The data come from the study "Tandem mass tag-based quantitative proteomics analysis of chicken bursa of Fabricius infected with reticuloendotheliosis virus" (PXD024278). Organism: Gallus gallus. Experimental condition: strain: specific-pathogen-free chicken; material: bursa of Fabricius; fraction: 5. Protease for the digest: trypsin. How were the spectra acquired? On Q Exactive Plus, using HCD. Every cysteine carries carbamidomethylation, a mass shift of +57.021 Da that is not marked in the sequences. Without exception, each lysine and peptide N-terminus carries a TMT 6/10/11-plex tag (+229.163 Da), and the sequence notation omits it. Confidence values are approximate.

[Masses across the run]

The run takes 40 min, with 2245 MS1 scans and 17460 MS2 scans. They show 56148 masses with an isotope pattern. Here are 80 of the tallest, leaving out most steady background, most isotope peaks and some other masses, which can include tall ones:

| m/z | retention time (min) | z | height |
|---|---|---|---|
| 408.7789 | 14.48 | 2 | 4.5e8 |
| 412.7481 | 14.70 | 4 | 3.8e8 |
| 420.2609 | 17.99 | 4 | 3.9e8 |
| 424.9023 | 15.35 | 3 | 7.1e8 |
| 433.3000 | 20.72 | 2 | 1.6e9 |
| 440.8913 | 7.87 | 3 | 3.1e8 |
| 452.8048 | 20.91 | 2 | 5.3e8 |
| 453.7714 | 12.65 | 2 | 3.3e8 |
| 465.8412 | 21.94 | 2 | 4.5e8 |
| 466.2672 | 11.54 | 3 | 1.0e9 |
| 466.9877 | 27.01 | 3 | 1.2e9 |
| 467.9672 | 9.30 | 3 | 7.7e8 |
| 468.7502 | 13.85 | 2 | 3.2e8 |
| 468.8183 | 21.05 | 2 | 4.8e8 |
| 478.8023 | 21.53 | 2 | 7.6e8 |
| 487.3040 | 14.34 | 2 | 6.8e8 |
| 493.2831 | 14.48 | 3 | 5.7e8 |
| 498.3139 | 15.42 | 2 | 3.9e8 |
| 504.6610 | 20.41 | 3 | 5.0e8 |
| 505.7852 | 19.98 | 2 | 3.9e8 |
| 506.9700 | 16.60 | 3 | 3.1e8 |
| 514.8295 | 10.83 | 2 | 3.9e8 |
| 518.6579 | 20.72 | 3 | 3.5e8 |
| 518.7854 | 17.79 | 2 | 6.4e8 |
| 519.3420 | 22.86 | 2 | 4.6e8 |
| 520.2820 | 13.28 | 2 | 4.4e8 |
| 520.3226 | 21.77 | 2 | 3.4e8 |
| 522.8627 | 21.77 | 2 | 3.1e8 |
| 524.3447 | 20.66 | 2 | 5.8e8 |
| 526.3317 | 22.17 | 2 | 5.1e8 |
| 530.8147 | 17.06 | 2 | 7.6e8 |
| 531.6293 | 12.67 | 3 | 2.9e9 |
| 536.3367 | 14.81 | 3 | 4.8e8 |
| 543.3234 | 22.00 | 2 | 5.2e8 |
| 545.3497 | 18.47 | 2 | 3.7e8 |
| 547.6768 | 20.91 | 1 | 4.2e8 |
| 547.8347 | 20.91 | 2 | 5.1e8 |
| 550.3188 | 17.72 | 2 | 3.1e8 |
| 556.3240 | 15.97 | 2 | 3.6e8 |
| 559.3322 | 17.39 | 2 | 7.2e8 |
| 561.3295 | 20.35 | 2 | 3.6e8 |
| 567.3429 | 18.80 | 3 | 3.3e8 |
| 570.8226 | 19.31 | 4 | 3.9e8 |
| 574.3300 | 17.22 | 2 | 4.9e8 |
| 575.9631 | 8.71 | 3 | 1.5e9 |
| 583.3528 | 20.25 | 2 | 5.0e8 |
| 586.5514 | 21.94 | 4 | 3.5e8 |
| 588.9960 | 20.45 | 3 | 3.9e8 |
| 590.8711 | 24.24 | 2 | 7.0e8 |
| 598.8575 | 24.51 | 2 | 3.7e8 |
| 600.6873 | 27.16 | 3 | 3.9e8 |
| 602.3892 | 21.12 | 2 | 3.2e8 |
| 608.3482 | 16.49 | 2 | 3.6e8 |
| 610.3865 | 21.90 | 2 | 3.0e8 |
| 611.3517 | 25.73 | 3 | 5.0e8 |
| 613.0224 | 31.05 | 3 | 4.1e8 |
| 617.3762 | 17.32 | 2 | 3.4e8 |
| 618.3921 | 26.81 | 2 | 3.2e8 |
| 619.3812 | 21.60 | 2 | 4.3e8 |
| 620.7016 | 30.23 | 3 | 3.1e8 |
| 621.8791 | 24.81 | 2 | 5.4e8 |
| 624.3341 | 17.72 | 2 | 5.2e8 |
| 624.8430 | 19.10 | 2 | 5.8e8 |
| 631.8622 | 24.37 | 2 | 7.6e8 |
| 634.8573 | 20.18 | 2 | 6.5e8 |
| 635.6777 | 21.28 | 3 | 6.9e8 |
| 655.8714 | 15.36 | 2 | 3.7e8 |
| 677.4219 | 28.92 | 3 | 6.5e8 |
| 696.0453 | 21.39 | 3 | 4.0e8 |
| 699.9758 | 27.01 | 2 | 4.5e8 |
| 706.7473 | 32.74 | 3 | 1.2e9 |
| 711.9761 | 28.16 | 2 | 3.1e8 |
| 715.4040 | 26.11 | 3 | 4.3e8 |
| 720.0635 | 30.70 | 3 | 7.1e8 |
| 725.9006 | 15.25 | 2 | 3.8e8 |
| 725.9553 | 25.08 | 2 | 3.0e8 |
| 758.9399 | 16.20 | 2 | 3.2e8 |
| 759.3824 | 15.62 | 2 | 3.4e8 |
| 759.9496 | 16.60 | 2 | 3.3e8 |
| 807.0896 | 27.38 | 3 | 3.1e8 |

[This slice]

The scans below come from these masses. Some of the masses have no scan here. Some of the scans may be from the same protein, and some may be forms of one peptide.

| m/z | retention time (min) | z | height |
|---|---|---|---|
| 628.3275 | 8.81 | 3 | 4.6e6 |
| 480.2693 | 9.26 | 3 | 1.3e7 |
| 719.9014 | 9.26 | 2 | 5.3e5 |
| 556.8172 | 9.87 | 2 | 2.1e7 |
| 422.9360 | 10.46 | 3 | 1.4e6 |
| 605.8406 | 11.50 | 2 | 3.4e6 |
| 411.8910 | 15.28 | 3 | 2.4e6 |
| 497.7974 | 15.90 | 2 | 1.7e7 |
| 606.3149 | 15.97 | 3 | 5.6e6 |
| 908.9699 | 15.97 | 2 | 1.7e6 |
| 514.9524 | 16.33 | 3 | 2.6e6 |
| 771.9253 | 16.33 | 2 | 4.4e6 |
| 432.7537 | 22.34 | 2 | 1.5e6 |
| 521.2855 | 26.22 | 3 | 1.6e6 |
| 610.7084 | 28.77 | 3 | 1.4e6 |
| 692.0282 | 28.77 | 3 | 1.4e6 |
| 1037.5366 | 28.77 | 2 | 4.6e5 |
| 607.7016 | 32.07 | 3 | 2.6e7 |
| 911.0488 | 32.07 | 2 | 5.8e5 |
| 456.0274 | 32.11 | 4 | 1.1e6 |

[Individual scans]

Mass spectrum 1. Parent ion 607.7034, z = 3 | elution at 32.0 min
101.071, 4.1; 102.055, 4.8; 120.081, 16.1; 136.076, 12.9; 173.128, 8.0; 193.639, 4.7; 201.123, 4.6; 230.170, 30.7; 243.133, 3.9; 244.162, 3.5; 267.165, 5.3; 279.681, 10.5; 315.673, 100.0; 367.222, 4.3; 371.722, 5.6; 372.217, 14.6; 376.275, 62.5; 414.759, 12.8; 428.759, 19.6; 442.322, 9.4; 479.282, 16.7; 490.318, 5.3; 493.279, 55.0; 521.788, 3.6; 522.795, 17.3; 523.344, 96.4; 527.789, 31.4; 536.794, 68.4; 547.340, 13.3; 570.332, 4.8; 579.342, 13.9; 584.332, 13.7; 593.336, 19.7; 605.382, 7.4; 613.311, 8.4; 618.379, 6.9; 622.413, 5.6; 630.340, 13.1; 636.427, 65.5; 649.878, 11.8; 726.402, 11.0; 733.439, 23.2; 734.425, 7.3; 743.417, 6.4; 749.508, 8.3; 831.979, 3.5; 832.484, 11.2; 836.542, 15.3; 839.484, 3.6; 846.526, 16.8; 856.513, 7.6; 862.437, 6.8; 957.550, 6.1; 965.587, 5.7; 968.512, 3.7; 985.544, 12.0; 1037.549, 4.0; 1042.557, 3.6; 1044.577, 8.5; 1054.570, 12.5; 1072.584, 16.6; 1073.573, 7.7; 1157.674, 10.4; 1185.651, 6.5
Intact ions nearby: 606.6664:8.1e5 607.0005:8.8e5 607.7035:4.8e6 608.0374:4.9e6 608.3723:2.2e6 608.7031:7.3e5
Labelled peaks:
| m/z | ion |
|---|---|
| 376.275 | y(1)+ |
| 523.344 | y(2)+ |
| 636.427 | y(3)+ |
| 749.508 | y(4)+ |
| 836.542 | y(5)+ |
| 965.587 | y(6)+ |
| 479.282 | y(10)+++ |
| 193.639 | b(1)++ |
| 630.340 | b(3)+ |
| 315.673 | b(3)++ |
| 743.417 | b(4)+ |
| 372.217 | b(4)++ |
| 856.513 | b(5)+ |
| 428.759 | b(5)++ |
| 985.544 | b(6)+ |
| 493.279 | b(6)++ |
| 1072.584 | b(7)+ |
| 536.794 | b(7)++ |
| 593.336 | b(8)++ |
| 649.878 | b(9)++ |
| 613.311 | b(3)-NH3+ |
| 726.402 | b(4)-NH3+ |
| 839.484 | b(5)-NH3+ |
| 1054.570 | b(7)-H2O+ |
| 527.789 | b(7)-H2O++ |
| 584.332 | b(8)-H2O++ |
| 957.550 | a(6)+ |
| 173.128 | int SI-CO |
| 201.123 | int SI |
| 243.133 | int LE |
| 102.055 | Imm-E |
| 120.081 | Imm-F |
| 230.170 | tag ion |
Top hit: REDILESILFK
Posterior probability: 99%
Probable second peptide in the scan: LVYQIIEDAGNK (3+, m/z 607.69): b(2)+ 442.322, y(2)+ 490.318, y(3)+ 547.340, b(3)+ 605.382, y(4)+ 618.379, b(4)+ 733.439, b(5)+ 846.526

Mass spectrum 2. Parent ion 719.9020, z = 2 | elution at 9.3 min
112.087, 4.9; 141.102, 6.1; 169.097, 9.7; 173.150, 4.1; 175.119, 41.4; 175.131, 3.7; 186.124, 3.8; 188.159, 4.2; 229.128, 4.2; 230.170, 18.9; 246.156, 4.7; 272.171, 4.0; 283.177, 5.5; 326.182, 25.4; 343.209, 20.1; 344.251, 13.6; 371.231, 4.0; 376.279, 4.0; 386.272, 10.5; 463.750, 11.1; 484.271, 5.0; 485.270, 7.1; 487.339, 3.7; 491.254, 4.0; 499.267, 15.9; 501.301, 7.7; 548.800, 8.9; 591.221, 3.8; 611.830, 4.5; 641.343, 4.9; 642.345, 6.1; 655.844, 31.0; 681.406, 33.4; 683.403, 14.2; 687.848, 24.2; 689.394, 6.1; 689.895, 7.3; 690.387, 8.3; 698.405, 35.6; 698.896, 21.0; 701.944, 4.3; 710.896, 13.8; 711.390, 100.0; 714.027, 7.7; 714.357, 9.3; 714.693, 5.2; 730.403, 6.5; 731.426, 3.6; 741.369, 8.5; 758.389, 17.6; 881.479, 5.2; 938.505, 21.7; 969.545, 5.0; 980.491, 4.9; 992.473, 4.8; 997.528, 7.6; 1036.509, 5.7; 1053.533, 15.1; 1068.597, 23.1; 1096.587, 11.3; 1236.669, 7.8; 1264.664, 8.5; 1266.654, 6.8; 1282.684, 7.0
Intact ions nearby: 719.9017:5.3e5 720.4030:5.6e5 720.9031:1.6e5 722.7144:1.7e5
Labelled peaks:
| m/z | ion |
|---|---|
| 175.119 | y(1)+ |
| 246.156 | y(2)+ |
| 343.209 | y(3)+ |
| 681.406 | y(7)+ |
| 881.479 | y(9)+ |
| 938.505 | y(10)+ |
| 1053.533 | y(11)+ |
| 386.272 | b(1)+ |
| 501.301 | b(2)+ |
| 463.750 | b(7)++ |
| 997.528 | b(8)+ |
| 499.267 | b(8)++ |
| 1096.587 | b(9)+ |
| 548.800 | b(9)++ |
| 229.128 | y(2)-NH3+ |
| 326.182 | y(3)-NH3+ |
| 1036.509 | y(11)-NH3+ |
| 484.271 | b(2)-NH3+ |
| 741.369 | b(5)-NH3+ |
| 980.491 | b(8)-NH3+ |
| 1068.597 | a(9)+ |
| 710.896 | precursor-H2O++ |
| 711.390 | precursor-NH3++ |
| 141.102 | int PA-CO |
| 169.097 | int PA |
| 112.087 | Imm-R-NH3 |
| 230.170 | tag ion |
Top hit: RDGAEPAAVPAR
Posterior probability: 99%

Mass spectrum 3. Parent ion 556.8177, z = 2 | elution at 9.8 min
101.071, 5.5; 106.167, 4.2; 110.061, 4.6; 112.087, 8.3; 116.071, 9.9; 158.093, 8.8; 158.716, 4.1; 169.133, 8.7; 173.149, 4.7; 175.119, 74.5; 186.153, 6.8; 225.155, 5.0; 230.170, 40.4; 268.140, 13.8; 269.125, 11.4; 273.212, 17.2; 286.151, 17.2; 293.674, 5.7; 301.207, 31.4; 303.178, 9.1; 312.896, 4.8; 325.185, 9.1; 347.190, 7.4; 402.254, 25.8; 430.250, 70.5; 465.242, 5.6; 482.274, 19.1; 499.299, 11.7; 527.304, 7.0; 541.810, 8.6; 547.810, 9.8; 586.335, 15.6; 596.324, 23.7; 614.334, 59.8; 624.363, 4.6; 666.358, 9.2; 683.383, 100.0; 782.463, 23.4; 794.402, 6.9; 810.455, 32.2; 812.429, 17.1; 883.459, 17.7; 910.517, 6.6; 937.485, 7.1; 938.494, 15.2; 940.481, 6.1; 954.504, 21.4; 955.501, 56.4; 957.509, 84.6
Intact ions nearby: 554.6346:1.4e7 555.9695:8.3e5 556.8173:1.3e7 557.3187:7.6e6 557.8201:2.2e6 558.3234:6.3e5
Labelled peaks:
| m/z | ion |
|---|---|
| 175.119 | y(1)+ |
| 303.178 | y(2)+ |
| 499.299 | y(4)+ |
| 586.335 | y(5)+ |
| 683.383 | y(6)+ |
| 812.429 | y(7)+ |
| 301.207 | b(1)+ |
| 430.250 | b(2)+ |
| 527.304 | b(3)+ |
| 614.334 | b(4)+ |
| 810.455 | b(6)+ |
| 158.093 | y(1)-NH3+ |
| 286.151 | y(2)-NH3+ |
| 482.274 | y(4)-NH3+ |
| 666.358 | y(6)-NH3+ |
| 596.324 | b(4)-H2O+ |
| 273.212 | a(1)+ |
| 402.254 | a(2)+ |
| 782.463 | a(6)+ |
| 547.810 | precursor-H2O++ |
| 325.185 | int PVQ |
| 101.071 | Imm-Q |
| 112.087 | Imm-R-NH3 |
| 230.170 | tag ion |
Top hit: AEPSPVQR
Posterior probability: 99%

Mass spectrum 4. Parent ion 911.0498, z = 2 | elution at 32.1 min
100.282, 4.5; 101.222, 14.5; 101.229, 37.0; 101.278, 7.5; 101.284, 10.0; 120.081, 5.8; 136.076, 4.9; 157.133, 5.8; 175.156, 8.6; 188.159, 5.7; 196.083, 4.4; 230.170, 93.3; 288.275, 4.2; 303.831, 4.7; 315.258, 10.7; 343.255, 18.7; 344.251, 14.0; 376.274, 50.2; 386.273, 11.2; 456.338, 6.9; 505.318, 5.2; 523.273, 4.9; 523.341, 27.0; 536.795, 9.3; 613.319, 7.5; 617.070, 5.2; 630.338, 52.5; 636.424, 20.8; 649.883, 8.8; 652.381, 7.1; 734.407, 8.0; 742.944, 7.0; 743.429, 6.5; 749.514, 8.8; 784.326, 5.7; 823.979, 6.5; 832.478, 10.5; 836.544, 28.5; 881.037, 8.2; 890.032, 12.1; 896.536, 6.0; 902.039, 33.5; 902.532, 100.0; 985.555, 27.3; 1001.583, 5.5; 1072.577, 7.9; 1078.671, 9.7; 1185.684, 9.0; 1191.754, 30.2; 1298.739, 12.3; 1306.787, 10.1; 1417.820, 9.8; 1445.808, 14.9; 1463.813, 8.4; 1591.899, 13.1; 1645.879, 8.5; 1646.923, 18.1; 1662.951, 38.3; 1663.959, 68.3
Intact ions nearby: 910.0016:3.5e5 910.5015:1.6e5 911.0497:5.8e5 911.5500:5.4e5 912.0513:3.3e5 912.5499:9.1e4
Same neutral mass as scan 1, at another charge and at about the same time. Recurring here: that scan's b(7)+, b(7)++, b(9)++, y(1)+, y(2)+, y(3)+, y(4)+ and y(5)+.
Labelled peaks:
| m/z | ion |
|---|---|
| 376.274 | y(1)+ |
| 523.341 | y(2)+ |
| 636.424 | y(3)+ |
| 749.514 | y(4)+ |
| 836.544 | y(5)+ |
| 1078.671 | y(7)+ |
| 1191.754 | y(8)+ |
| 1306.787 | y(9)+ |
| 386.273 | b(1)+ |
| 630.338 | b(3)+ |
| 743.429 | b(4)+ |
| 985.555 | b(6)+ |
| 1072.577 | b(7)+ |
| 536.795 | b(7)++ |
| 1185.684 | b(8)+ |
| 1298.739 | b(9)+ |
| 649.883 | b(9)++ |
| 1445.808 | b(10)+ |
| 1417.820 | y(10)-H2O+ |
| 613.319 | b(3)-NH3+ |
| 902.039 | precursor-H2O++ |
| 902.532 | precursor-NH3++ |
| 120.081 | Imm-F |
| 230.170 | tag ion |
Top hit: REDILESILFK
Posterior probability: 99%

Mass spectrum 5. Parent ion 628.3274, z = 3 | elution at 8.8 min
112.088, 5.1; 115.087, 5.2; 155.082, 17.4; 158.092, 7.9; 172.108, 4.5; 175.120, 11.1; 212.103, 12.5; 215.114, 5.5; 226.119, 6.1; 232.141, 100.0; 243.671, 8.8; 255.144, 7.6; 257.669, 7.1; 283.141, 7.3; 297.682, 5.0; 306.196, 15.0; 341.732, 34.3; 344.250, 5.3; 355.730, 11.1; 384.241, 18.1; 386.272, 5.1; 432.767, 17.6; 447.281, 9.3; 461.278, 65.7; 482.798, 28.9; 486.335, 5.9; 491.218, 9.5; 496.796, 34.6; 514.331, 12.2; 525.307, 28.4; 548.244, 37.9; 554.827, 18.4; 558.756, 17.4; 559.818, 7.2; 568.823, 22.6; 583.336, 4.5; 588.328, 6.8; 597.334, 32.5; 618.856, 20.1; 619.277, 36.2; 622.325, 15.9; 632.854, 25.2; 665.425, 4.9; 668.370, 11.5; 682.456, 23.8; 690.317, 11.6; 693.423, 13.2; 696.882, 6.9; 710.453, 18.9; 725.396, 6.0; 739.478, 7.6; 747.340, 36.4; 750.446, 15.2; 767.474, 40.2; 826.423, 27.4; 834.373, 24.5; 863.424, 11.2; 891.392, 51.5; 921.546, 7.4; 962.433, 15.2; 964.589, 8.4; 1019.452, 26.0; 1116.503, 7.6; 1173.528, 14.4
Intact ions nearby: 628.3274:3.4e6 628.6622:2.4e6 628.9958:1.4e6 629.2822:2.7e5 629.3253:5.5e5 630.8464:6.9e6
Labelled peaks:
| m/z | ion |
|---|---|
| 175.120 | y(1)+ |
| 232.141 | y(2)+ |
| 491.218 | y(5)+ |
| 548.244 | y(6)+ |
| 619.277 | y(7)+ |
| 690.317 | y(8)+ |
| 747.340 | y(9)+ |
| 834.373 | y(10)+ |
| 891.392 | y(11)+ |
| 962.433 | y(12)+ |
| 1019.452 | y(13)+ |
| 1116.503 | y(14)+ |
| 558.756 | y(14)++ |
| 1173.528 | y(15)+ |
| 386.272 | b(1)+ |
| 514.331 | b(3)+ |
| 257.669 | b(3)++ |
| 306.196 | b(4)++ |
| 710.453 | b(5)+ |
| 355.730 | b(5)++ |
| 767.474 | b(6)+ |
| 384.241 | b(6)++ |
| 432.767 | b(7)++ |
| 921.546 | b(8)+ |
| 461.278 | b(8)++ |
| 496.796 | b(9)++ |
| 525.307 | b(10)++ |
| 568.823 | b(11)++ |
| 597.334 | b(12)++ |
| 632.854 | b(13)++ |
| 668.370 | b(14)++ |
| 696.882 | b(15)++ |
| 725.396 | b(16)++ |
| 826.423 | b(18)++ |
| 158.092 | y(1)-NH3+ |
| 215.114 | y(2)-NH3+ |
| 297.682 | b(4)-NH3++ |
| 693.423 | b(5)-NH3+ |
| 750.446 | b(6)-NH3+ |
| 559.818 | b(11)-H2O++ |
| 588.328 | b(12)-H2O++ |
| 486.335 | a(3)+ |
| 682.456 | a(5)+ |
| 739.478 | a(6)+ |
| 622.325 | precursor-H2O+++ |
| 155.082 | int GP |
| 212.103 | int GPG |
| 226.119 | int GAP |
| 283.141 | int GPGA |
| 112.088 | Imm-R-NH3 |
Top hit: RGAPVGPGAGSGAAGGSDGR
Posterior probability: 99%

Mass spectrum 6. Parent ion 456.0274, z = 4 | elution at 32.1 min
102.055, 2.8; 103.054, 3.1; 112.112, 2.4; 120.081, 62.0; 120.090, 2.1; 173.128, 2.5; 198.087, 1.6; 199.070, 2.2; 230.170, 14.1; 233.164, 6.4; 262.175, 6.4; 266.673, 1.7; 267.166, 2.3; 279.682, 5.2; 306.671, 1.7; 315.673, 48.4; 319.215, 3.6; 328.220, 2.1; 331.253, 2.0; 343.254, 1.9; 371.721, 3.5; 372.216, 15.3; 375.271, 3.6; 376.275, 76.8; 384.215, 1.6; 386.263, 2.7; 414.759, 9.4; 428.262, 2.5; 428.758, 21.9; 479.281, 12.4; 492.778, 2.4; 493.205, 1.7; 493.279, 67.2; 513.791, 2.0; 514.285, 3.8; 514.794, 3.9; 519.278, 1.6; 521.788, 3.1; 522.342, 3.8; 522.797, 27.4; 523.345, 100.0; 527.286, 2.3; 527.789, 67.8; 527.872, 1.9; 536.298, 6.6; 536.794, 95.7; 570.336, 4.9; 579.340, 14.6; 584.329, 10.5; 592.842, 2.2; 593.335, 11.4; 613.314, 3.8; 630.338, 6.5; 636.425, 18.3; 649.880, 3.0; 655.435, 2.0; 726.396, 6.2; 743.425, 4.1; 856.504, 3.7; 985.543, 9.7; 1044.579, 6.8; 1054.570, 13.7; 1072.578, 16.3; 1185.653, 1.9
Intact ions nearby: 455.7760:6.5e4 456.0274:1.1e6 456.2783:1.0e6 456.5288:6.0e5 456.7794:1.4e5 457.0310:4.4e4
Same neutral mass as scan 4, in a different charge state and at about the same time. The peaks in common include scan 4's b(4)+, b(6)+, b(7)+, b(7)++, b(9)++, y(1)+, y(2)+ and y(3)+.
Labelled peaks:
| m/z | ion |
|---|---|
| 376.275 | y(1)+ |
| 523.345 | y(2)+ |
| 262.175 | y(2)++ |
| 636.425 | y(3)+ |
| 630.338 | b(3)+ |
| 315.673 | b(3)++ |
| 743.425 | b(4)+ |
| 372.216 | b(4)++ |
| 856.504 | b(5)+ |
| 428.758 | b(5)++ |
| 985.543 | b(6)+ |
| 493.279 | b(6)++ |
| 1072.578 | b(7)+ |
| 536.794 | b(7)++ |
| 1185.653 | b(8)+ |
| 593.335 | b(8)++ |
| 649.880 | b(9)++ |
| 613.314 | b(3)-NH3+ |
| 306.671 | b(3)-H2O++ |
| 726.396 | b(4)-NH3+ |
| 1054.570 | b(7)-H2O+ |
| 527.789 | b(7)-H2O++ |
| 584.329 | b(8)-H2O++ |
| 1044.579 | a(7)+ |
| 102.055 | Imm-E |
| 120.081 | Imm-F |
| 230.170 | tag ion |
Top hit: REDILESILFK
Posterior probability: 99%

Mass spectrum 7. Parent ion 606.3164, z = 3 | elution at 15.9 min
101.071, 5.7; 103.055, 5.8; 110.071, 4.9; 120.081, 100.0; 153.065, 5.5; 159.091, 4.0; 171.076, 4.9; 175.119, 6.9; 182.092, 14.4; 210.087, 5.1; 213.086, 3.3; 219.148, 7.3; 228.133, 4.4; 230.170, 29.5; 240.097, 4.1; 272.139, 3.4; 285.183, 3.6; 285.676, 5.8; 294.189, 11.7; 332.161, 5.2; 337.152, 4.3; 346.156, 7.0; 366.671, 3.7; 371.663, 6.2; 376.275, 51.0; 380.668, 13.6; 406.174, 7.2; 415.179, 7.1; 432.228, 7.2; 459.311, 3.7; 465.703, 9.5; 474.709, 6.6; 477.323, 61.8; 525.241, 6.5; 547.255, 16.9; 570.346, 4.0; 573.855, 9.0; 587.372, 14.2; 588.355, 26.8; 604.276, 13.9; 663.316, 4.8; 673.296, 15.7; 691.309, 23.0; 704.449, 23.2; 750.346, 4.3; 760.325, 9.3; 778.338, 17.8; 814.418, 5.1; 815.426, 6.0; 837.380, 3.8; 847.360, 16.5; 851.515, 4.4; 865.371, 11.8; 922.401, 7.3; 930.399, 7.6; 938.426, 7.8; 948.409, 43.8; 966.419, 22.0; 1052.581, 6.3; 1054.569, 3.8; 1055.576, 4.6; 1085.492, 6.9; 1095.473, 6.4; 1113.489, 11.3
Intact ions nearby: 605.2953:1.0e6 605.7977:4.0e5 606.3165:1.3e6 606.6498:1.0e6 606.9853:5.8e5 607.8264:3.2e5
Labelled peaks:
| m/z | ion |
|---|---|
| 376.275 | y(1)+ |
| 477.323 | y(2)+ |
| 704.449 | y(4)+ |
| 851.515 | y(5)+ |
| 432.228 | b(2)+ |
| 547.255 | b(3)+ |
| 604.276 | b(4)+ |
| 691.309 | b(5)+ |
| 778.338 | b(6)+ |
| 865.371 | b(7)+ |
| 966.419 | b(8)+ |
| 1113.489 | b(9)+ |
| 459.311 | y(2)-H2O+ |
| 587.372 | y(3)-H2O+ |
| 588.355 | y(3)-NH3+ |
| 294.189 | y(3)-H2O++ |
| 673.296 | b(5)-H2O+ |
| 760.325 | b(6)-H2O+ |
| 847.360 | b(7)-H2O+ |
| 948.409 | b(8)-H2O+ |
| 1095.473 | b(9)-H2O+ |
| 663.316 | a(5)+ |
| 750.346 | a(6)+ |
| 837.380 | a(7)+ |
| 938.426 | a(8)+ |
| 1085.492 | a(9)+ |
| 228.133 | int VQ |
| 101.071 | Imm-Q |
| 120.081 | Imm-F |
| 230.170 | tag ion |
Top hit: SDN[Deamidated]GSSSTFVQTK
Posterior probability: 99%

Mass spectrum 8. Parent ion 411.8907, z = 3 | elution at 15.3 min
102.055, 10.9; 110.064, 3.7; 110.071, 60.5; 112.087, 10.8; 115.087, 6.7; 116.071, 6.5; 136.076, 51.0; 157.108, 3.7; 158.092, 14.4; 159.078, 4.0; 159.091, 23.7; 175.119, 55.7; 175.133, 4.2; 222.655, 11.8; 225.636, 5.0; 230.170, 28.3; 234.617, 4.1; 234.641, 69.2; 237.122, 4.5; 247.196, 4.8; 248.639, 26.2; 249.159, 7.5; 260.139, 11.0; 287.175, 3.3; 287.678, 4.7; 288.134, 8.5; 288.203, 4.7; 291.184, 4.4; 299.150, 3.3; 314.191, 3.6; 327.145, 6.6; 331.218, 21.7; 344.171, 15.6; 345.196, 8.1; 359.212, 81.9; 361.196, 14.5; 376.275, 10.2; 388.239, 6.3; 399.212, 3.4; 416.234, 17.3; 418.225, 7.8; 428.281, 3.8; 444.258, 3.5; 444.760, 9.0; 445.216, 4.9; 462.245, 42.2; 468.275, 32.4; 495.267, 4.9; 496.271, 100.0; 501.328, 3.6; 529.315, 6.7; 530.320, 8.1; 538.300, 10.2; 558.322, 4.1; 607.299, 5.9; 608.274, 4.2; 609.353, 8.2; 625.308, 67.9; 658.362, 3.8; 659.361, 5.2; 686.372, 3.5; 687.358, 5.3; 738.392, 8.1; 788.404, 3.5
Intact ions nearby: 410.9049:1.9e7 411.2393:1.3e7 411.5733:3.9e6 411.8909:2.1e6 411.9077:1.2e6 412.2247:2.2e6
Labelled peaks:
| m/z | ion |
|---|---|
| 175.119 | y(1)+ |
| 361.196 | y(2)+ |
| 462.245 | y(3)+ |
| 625.308 | y(4)+ |
| 738.392 | y(5)+ |
| 359.212 | b(1)+ |
| 496.271 | b(2)+ |
| 248.639 | b(2)++ |
| 609.353 | b(3)+ |
| 157.108 | y(1)-H2O+ |
| 158.092 | y(1)-NH3+ |
| 344.171 | y(2)-NH3+ |
| 445.216 | y(3)-NH3+ |
| 607.299 | y(4)-H2O+ |
| 331.218 | a(1)+ |
| 468.275 | a(2)+ |
| 260.139 | int TW-CO |
| 288.134 | int TW |
| 102.055 | Imm-E |
| 110.071 | Imm-H |
| 112.087 | Imm-R-NH3 |
| 136.076 | Imm-Y |
| 159.091 | Imm-W |
| 230.170 | tag ion |
Top hit: EHLYTWR
Posterior probability: 99%

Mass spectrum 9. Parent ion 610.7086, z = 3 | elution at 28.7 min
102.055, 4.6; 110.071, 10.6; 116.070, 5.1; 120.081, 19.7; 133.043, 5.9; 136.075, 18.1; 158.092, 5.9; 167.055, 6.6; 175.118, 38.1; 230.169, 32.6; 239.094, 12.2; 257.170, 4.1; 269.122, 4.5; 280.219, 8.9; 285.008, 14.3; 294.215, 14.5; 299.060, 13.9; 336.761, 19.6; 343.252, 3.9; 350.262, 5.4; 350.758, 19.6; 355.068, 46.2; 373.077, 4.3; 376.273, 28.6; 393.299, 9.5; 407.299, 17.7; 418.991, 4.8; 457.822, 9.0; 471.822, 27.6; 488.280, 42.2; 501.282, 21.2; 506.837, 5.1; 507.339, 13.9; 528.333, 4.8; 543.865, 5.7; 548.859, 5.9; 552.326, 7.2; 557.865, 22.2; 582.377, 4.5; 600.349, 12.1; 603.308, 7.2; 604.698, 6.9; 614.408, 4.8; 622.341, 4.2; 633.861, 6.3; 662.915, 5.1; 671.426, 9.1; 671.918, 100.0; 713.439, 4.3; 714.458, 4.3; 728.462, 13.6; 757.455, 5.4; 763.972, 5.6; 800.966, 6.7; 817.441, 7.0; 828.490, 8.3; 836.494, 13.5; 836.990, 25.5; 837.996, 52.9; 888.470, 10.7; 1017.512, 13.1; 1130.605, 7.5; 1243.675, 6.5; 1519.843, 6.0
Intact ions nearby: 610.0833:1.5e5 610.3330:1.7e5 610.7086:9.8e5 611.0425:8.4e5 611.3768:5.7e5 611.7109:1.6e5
Labelled peaks:
| m/z | ion |
|---|---|
| 175.118 | y(1)+ |
| 488.280 | y(4)+ |
| 603.308 | y(5)+ |
| 817.441 | y(7)+ |
| 888.470 | y(8)+ |
| 1017.512 | y(9)+ |
| 1130.605 | y(10)+ |
| 1243.675 | y(11)+ |
| 622.341 | y(11)++ |
| 294.215 | b(1)++ |
| 350.758 | b(2)++ |
| 407.299 | b(3)++ |
| 471.822 | b(4)++ |
| 507.339 | b(5)++ |
| 557.865 | b(6)++ |
| 614.408 | b(7)++ |
| 671.918 | b(8)++ |
| 728.462 | b(9)++ |
| 763.972 | b(10)++ |
| 828.490 | b(11)++ |
| 158.092 | y(1)-NH3+ |
| 548.859 | b(6)-H2O++ |
| 662.915 | b(8)-H2O++ |
| 604.698 | precursor-H2O+++ |
| 102.055 | Imm-E |
| 230.169 | tag ion |
Top hit: KLLEATLDLAER
Posterior probability: 99%

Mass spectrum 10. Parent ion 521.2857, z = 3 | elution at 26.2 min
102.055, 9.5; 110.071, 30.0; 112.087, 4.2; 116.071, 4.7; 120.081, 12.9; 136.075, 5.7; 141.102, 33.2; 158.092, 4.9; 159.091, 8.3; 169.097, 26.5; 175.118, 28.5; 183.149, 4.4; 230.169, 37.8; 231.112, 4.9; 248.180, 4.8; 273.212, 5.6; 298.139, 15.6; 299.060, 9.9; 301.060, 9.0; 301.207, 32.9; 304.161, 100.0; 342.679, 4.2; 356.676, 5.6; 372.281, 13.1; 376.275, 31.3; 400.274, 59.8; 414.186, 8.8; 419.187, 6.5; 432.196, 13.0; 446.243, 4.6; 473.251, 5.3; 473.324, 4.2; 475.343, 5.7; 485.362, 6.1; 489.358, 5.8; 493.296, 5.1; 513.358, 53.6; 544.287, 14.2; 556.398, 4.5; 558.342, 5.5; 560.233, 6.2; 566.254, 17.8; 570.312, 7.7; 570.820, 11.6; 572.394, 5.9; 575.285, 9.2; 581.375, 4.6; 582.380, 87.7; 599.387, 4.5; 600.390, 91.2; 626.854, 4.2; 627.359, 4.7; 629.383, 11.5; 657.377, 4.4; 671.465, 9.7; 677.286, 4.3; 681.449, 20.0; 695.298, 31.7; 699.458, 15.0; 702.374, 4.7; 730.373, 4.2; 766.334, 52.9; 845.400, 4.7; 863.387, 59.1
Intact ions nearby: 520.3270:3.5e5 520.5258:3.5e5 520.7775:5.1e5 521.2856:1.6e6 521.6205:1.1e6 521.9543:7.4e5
Labelled peaks:
| m/z | ion |
|---|---|
| 175.118 | y(1)+ |
| 304.161 | y(2)+ |
| 419.187 | y(3)+ |
| 566.254 | y(4)+ |
| 695.298 | y(5)+ |
| 766.334 | y(6)+ |
| 863.387 | y(7)+ |
| 432.196 | y(7)++ |
| 301.207 | b(1)+ |
| 400.274 | b(2)+ |
| 513.358 | b(3)+ |
| 600.390 | b(4)+ |
| 699.458 | b(5)+ |
| 158.092 | y(1)-NH3+ |
| 677.286 | y(5)-H2O+ |
| 582.380 | b(4)-H2O+ |
| 681.449 | b(5)-H2O+ |
| 273.212 | a(1)+ |
| 372.281 | a(2)+ |
| 485.362 | a(3)+ |
| 572.394 | a(4)+ |
| 671.465 | a(5)+ |
| 141.102 | int PA-CO |
| 169.097 | int PA |
| 298.139 | int PAE |
| 560.233 | int PAEFD |
| 102.055 | Imm-E |
| 112.087 | Imm-R-NH3 |
| 120.081 | Imm-F |
| 230.169 | tag ion |
Top hit: AVISVPAEFDER
Posterior probability: 99%

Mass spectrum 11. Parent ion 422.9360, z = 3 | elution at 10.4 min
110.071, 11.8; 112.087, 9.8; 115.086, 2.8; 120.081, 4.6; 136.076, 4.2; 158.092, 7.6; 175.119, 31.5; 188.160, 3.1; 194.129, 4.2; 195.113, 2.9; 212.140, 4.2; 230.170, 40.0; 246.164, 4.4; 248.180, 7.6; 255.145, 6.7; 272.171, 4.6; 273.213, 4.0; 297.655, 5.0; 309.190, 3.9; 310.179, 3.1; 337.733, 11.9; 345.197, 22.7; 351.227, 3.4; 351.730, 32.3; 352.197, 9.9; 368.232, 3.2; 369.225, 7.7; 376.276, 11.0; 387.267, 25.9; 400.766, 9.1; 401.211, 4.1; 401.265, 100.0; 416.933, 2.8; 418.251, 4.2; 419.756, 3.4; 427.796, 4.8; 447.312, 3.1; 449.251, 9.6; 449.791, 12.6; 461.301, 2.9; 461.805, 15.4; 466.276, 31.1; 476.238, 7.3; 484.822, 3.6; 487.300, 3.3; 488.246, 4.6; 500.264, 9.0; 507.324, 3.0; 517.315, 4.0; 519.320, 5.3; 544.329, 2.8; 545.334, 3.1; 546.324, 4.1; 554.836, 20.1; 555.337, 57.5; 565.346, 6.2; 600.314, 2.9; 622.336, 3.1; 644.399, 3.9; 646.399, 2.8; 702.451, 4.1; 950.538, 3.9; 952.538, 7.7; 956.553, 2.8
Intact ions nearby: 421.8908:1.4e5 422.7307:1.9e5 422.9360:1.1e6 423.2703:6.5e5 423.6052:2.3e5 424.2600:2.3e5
Labelled peaks:
| m/z | ion |
|---|---|
| 175.119 | y(1)+ |
| 272.171 | y(2)+ |
| 369.225 | y(3)+ |
| 466.276 | y(4)+ |
| 565.346 | y(5)+ |
| 461.805 | y(6)++ |
| 345.197 | b(1)+ |
| 702.451 | b(2)+ |
| 351.730 | b(2)++ |
| 401.265 | b(3)++ |
| 449.791 | b(4)++ |
| 158.092 | y(1)-NH3+ |
| 255.145 | y(2)-NH3+ |
| 352.197 | y(3)-NH3+ |
| 449.251 | y(4)-NH3+ |
| 416.933 | precursor-H2O+++ |
| 195.113 | int PP |
| 112.087 | Imm-R-NH3 |
| 230.170 | tag ion |
Top hit: DKVPPPR
Posterior probability: 99%

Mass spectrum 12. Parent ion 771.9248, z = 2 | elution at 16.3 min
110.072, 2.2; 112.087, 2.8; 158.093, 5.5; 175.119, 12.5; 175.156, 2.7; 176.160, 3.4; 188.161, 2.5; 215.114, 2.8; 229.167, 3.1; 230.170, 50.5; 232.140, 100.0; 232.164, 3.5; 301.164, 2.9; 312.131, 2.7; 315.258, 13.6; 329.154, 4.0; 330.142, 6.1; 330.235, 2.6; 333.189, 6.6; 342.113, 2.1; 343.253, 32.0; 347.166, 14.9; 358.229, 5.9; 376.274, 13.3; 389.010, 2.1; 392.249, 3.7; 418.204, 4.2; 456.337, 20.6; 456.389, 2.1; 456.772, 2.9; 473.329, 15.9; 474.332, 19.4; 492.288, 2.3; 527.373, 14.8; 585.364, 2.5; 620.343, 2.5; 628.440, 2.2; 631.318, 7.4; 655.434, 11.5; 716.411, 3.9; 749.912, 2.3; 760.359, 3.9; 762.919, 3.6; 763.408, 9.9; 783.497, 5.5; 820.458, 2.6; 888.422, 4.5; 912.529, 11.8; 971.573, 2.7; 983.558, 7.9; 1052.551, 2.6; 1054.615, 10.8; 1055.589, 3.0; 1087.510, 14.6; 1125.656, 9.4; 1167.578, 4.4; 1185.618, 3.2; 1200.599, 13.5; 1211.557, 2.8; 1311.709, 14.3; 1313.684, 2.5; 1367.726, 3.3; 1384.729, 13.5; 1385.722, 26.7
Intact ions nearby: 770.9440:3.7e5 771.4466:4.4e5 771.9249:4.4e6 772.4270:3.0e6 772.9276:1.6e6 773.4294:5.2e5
Labelled peaks:
| m/z | ion |
|---|---|
| 175.119 | y(1)+ |
| 232.140 | y(2)+ |
| 347.166 | y(3)+ |
| 418.204 | y(4)+ |
| 631.318 | y(7)+ |
| 760.359 | y(8)+ |
| 888.422 | y(9)+ |
| 1087.510 | y(11)+ |
| 1200.599 | y(12)+ |
| 343.253 | b(1)+ |
| 456.337 | b(2)+ |
| 527.373 | b(3)+ |
| 655.434 | b(4)+ |
| 783.497 | b(5)+ |
| 912.529 | b(6)+ |
| 983.558 | b(7)+ |
| 1054.615 | b(8)+ |
| 1125.656 | b(9)+ |
| 1311.709 | b(11)+ |
| 158.093 | y(1)-NH3+ |
| 215.114 | y(2)-NH3+ |
| 329.154 | y(3)-H2O+ |
| 330.142 | y(3)-NH3+ |
| 315.258 | a(1)+ |
| 762.919 | precursor-H2O++ |
| 763.408 | precursor-NH3++ |
| 112.087 | Imm-R-NH3 |
| 230.170 | tag ion |
Top hit: LIAQQEAAAAN[Deamidated]GR
Posterior probability: 99%

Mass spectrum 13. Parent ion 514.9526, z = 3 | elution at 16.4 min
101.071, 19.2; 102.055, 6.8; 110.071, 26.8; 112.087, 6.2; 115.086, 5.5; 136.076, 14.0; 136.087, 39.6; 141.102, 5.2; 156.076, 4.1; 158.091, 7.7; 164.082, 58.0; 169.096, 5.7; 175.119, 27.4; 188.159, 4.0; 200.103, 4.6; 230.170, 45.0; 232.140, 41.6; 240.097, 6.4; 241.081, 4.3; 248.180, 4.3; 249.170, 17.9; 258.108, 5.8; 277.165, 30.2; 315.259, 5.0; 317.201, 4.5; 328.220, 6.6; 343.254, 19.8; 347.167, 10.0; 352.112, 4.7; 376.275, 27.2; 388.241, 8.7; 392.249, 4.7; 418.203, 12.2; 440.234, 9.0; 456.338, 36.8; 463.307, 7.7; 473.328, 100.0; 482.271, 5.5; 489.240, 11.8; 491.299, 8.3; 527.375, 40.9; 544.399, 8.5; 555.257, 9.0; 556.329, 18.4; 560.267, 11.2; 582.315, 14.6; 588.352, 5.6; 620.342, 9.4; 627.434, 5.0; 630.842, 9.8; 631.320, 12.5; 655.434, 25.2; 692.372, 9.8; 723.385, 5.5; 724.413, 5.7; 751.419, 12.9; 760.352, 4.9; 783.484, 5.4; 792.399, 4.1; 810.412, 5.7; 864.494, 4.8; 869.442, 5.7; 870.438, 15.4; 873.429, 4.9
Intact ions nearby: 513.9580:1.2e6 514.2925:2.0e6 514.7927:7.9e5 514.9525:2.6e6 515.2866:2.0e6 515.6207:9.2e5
Same neutral mass as scan 12, at another charge and at about the same time. Recurring here: that scan's b(4)+, b(5)+, y(1)+, y(2)+, y(3)+, y(4)+, y(7)+ and y(8)+.
Labelled peaks:
| m/z | ion |
|---|---|
| 175.119 | y(1)+ |
| 232.140 | y(2)+ |
| 347.167 | y(3)+ |
| 418.203 | y(4)+ |
| 489.240 | y(5)+ |
| 631.320 | y(7)+ |
| 760.352 | y(8)+ |
| 343.254 | b(1)+ |
| 456.338 | b(2)+ |
| 527.375 | b(3)+ |
| 655.434 | b(4)+ |
| 783.484 | b(5)+ |
| 158.091 | y(1)-NH3+ |
| 315.259 | a(1)+ |
| 627.434 | a(4)+ |
| 258.108 | int AAN[Deamidated] |
| 101.071 | Imm-Q |
| 102.055 | Imm-E |
| 112.087 | Imm-R-NH3 |
| 230.170 | tag ion |
Top hit: LIAQQEAAAAN[Deamidated]GR
Posterior probability: 99%

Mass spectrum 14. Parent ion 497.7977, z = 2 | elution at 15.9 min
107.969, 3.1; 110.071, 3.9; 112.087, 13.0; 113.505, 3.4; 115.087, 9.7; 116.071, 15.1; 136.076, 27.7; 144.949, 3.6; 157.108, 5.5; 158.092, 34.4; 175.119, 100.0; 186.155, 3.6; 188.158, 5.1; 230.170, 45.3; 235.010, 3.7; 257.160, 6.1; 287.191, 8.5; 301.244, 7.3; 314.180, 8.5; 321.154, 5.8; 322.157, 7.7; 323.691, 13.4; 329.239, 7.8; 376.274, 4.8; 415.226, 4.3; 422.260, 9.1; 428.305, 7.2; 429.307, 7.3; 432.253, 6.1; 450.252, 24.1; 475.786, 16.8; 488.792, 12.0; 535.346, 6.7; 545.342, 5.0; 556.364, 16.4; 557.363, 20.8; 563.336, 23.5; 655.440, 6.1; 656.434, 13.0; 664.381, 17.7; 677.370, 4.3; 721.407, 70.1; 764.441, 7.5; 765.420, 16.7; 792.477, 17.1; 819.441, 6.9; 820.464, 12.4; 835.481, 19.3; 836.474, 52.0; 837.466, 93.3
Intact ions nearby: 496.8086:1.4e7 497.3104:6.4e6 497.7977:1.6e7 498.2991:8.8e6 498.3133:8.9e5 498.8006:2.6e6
Labelled peaks:
| m/z | ion |
|---|---|
| 175.119 | y(1)+ |
| 432.253 | y(4)+ |
| 545.342 | y(5)+ |
| 287.191 | b(1)+ |
| 450.252 | b(2)+ |
| 563.336 | b(3)+ |
| 664.381 | b(4)+ |
| 721.407 | b(5)+ |
| 820.464 | b(6)+ |
| 157.108 | y(1)-H2O+ |
| 158.092 | y(1)-NH3+ |
| 257.160 | y(2)-NH3+ |
| 314.180 | y(3)-NH3+ |
| 415.226 | y(4)-NH3+ |
| 422.260 | a(2)+ |
| 535.346 | a(3)+ |
| 792.477 | a(6)+ |
| 488.792 | precursor-H2O++ |
| 112.087 | Imm-R-NH3 |
| 136.076 | Imm-Y |
| 230.170 | tag ion |
Top hit: GYLTGVR
Posterior probability: 99%

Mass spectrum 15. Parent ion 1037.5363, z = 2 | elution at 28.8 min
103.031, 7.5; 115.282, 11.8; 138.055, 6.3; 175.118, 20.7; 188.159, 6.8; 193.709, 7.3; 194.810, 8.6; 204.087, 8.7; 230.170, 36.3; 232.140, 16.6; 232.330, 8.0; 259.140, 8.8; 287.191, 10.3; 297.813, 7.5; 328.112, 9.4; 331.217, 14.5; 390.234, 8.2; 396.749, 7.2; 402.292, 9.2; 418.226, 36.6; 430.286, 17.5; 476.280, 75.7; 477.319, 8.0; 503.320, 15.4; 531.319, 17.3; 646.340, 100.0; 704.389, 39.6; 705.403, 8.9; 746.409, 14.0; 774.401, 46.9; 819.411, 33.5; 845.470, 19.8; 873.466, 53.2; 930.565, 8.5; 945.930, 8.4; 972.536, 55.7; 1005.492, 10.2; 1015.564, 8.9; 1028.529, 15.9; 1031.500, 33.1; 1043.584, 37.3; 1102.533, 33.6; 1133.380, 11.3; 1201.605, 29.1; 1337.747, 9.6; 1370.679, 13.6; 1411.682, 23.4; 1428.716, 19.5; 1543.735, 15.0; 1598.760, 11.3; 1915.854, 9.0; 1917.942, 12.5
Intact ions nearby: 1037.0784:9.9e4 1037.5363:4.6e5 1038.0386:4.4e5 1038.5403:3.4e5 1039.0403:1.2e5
Labelled peaks:
| m/z | ion |
|---|---|
| 175.118 | y(1)+ |
| 476.280 | y(4)+ |
| 704.389 | y(6)+ |
| 819.411 | y(7)+ |
| 1031.500 | y(9)+ |
| 1102.533 | y(10)+ |
| 1201.605 | y(11)+ |
| 1428.716 | y(13)+ |
| 1543.735 | y(14)+ |
| 287.191 | b(1)+ |
| 418.226 | b(2)+ |
| 531.319 | b(3)+ |
| 646.340 | b(4)+ |
| 774.401 | b(5)+ |
| 873.466 | b(6)+ |
| 972.536 | b(7)+ |
| 1043.584 | b(8)+ |
| 1370.679 | b(11)+ |
| 259.140 | y(2)-NH3+ |
| 1411.682 | y(13)-NH3+ |
| 390.234 | a(2)+ |
| 503.320 | a(3)+ |
| 746.409 | a(5)+ |
| 845.470 | a(6)+ |
| 1028.529 | precursor-H2O++ |
| 328.112 | int PDD |
| 230.170 | tag ion |
Top hit: GMIDQVVAPDDIDSLTR
Posterior probability: 99%

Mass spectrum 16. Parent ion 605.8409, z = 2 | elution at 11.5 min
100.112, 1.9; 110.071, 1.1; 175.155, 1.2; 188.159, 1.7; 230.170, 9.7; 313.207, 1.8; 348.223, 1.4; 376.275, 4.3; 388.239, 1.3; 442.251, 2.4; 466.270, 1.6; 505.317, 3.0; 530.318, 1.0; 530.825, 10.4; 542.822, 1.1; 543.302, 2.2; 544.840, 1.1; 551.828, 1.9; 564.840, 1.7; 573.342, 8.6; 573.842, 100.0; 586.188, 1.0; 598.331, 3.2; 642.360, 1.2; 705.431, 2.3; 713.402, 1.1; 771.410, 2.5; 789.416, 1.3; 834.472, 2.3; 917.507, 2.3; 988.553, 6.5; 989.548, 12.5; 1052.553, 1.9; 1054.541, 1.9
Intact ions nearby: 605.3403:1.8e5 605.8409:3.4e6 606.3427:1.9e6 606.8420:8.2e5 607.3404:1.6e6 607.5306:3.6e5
Labelled peaks: no ion series assigned
Top hit: no peptide assigned

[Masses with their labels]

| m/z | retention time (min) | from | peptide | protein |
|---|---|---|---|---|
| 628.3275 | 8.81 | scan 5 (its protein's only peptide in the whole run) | RGAPVGPGAGSGAAGGSDGR | UPF3 domain-containing protein (Q5ZHV0) (rests on one peptide) |
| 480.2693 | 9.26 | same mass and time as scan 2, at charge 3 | RDGAEPAAVPAR | SMTN |
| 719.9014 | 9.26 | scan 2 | RDGAEPAAVPAR | SMTN |
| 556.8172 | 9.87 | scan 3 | AEPSPVQR | SMTN |
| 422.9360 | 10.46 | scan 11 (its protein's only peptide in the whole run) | DKVPPPR | HNRNPLL (rests on one peptide) |
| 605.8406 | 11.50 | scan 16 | unknown | - |
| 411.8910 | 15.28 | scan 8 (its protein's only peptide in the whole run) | EHLYTWR | PPME1 (rests on one peptide) |
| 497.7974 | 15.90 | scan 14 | GYLTGVR | OAT |
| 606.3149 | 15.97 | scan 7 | SDN[Deamidated]GSSSTFVQTK | SMTN |
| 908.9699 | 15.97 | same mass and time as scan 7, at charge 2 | SDN[Deamidated]GSSSTFVQTK | SMTN |
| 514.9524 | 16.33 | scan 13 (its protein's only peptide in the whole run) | LIAQQEAAAAN[Deamidated]GR | NDC1 (rests on one peptide) |
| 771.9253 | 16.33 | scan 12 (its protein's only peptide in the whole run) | LIAQQEAAAAN[Deamidated]GR | NDC1 (rests on one peptide) |
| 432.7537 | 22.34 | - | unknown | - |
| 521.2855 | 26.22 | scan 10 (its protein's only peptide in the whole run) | AVISVPAEFDER | HSPA13 (rests on one peptide) |
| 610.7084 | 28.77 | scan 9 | KLLEATLDLAER | SMTN |
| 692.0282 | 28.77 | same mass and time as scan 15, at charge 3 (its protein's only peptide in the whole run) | GMIDQVVAPDDIDSLTR | SERPINE2 (rests on one peptide) |
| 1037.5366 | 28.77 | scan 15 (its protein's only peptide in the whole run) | GMIDQVVAPDDIDSLTR | SERPINE2 (rests on one peptide) |
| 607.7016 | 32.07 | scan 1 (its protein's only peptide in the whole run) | REDILESILFK | ATXN2 (rests on one peptide) |
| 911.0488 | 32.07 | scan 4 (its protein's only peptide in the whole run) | REDILESILFK | ATXN2 (rests on one peptide) |
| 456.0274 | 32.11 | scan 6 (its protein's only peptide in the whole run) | REDILESILFK | ATXN2 (rests on one peptide) |

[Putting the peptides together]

- Scans 2, 3, 7 and 9: 4 peptides of Smoothelin (SMTN, A0A8V0ZU10). These scans cover residues 16-27, 141-152, 404-411 and 726-738 of its 946 residues.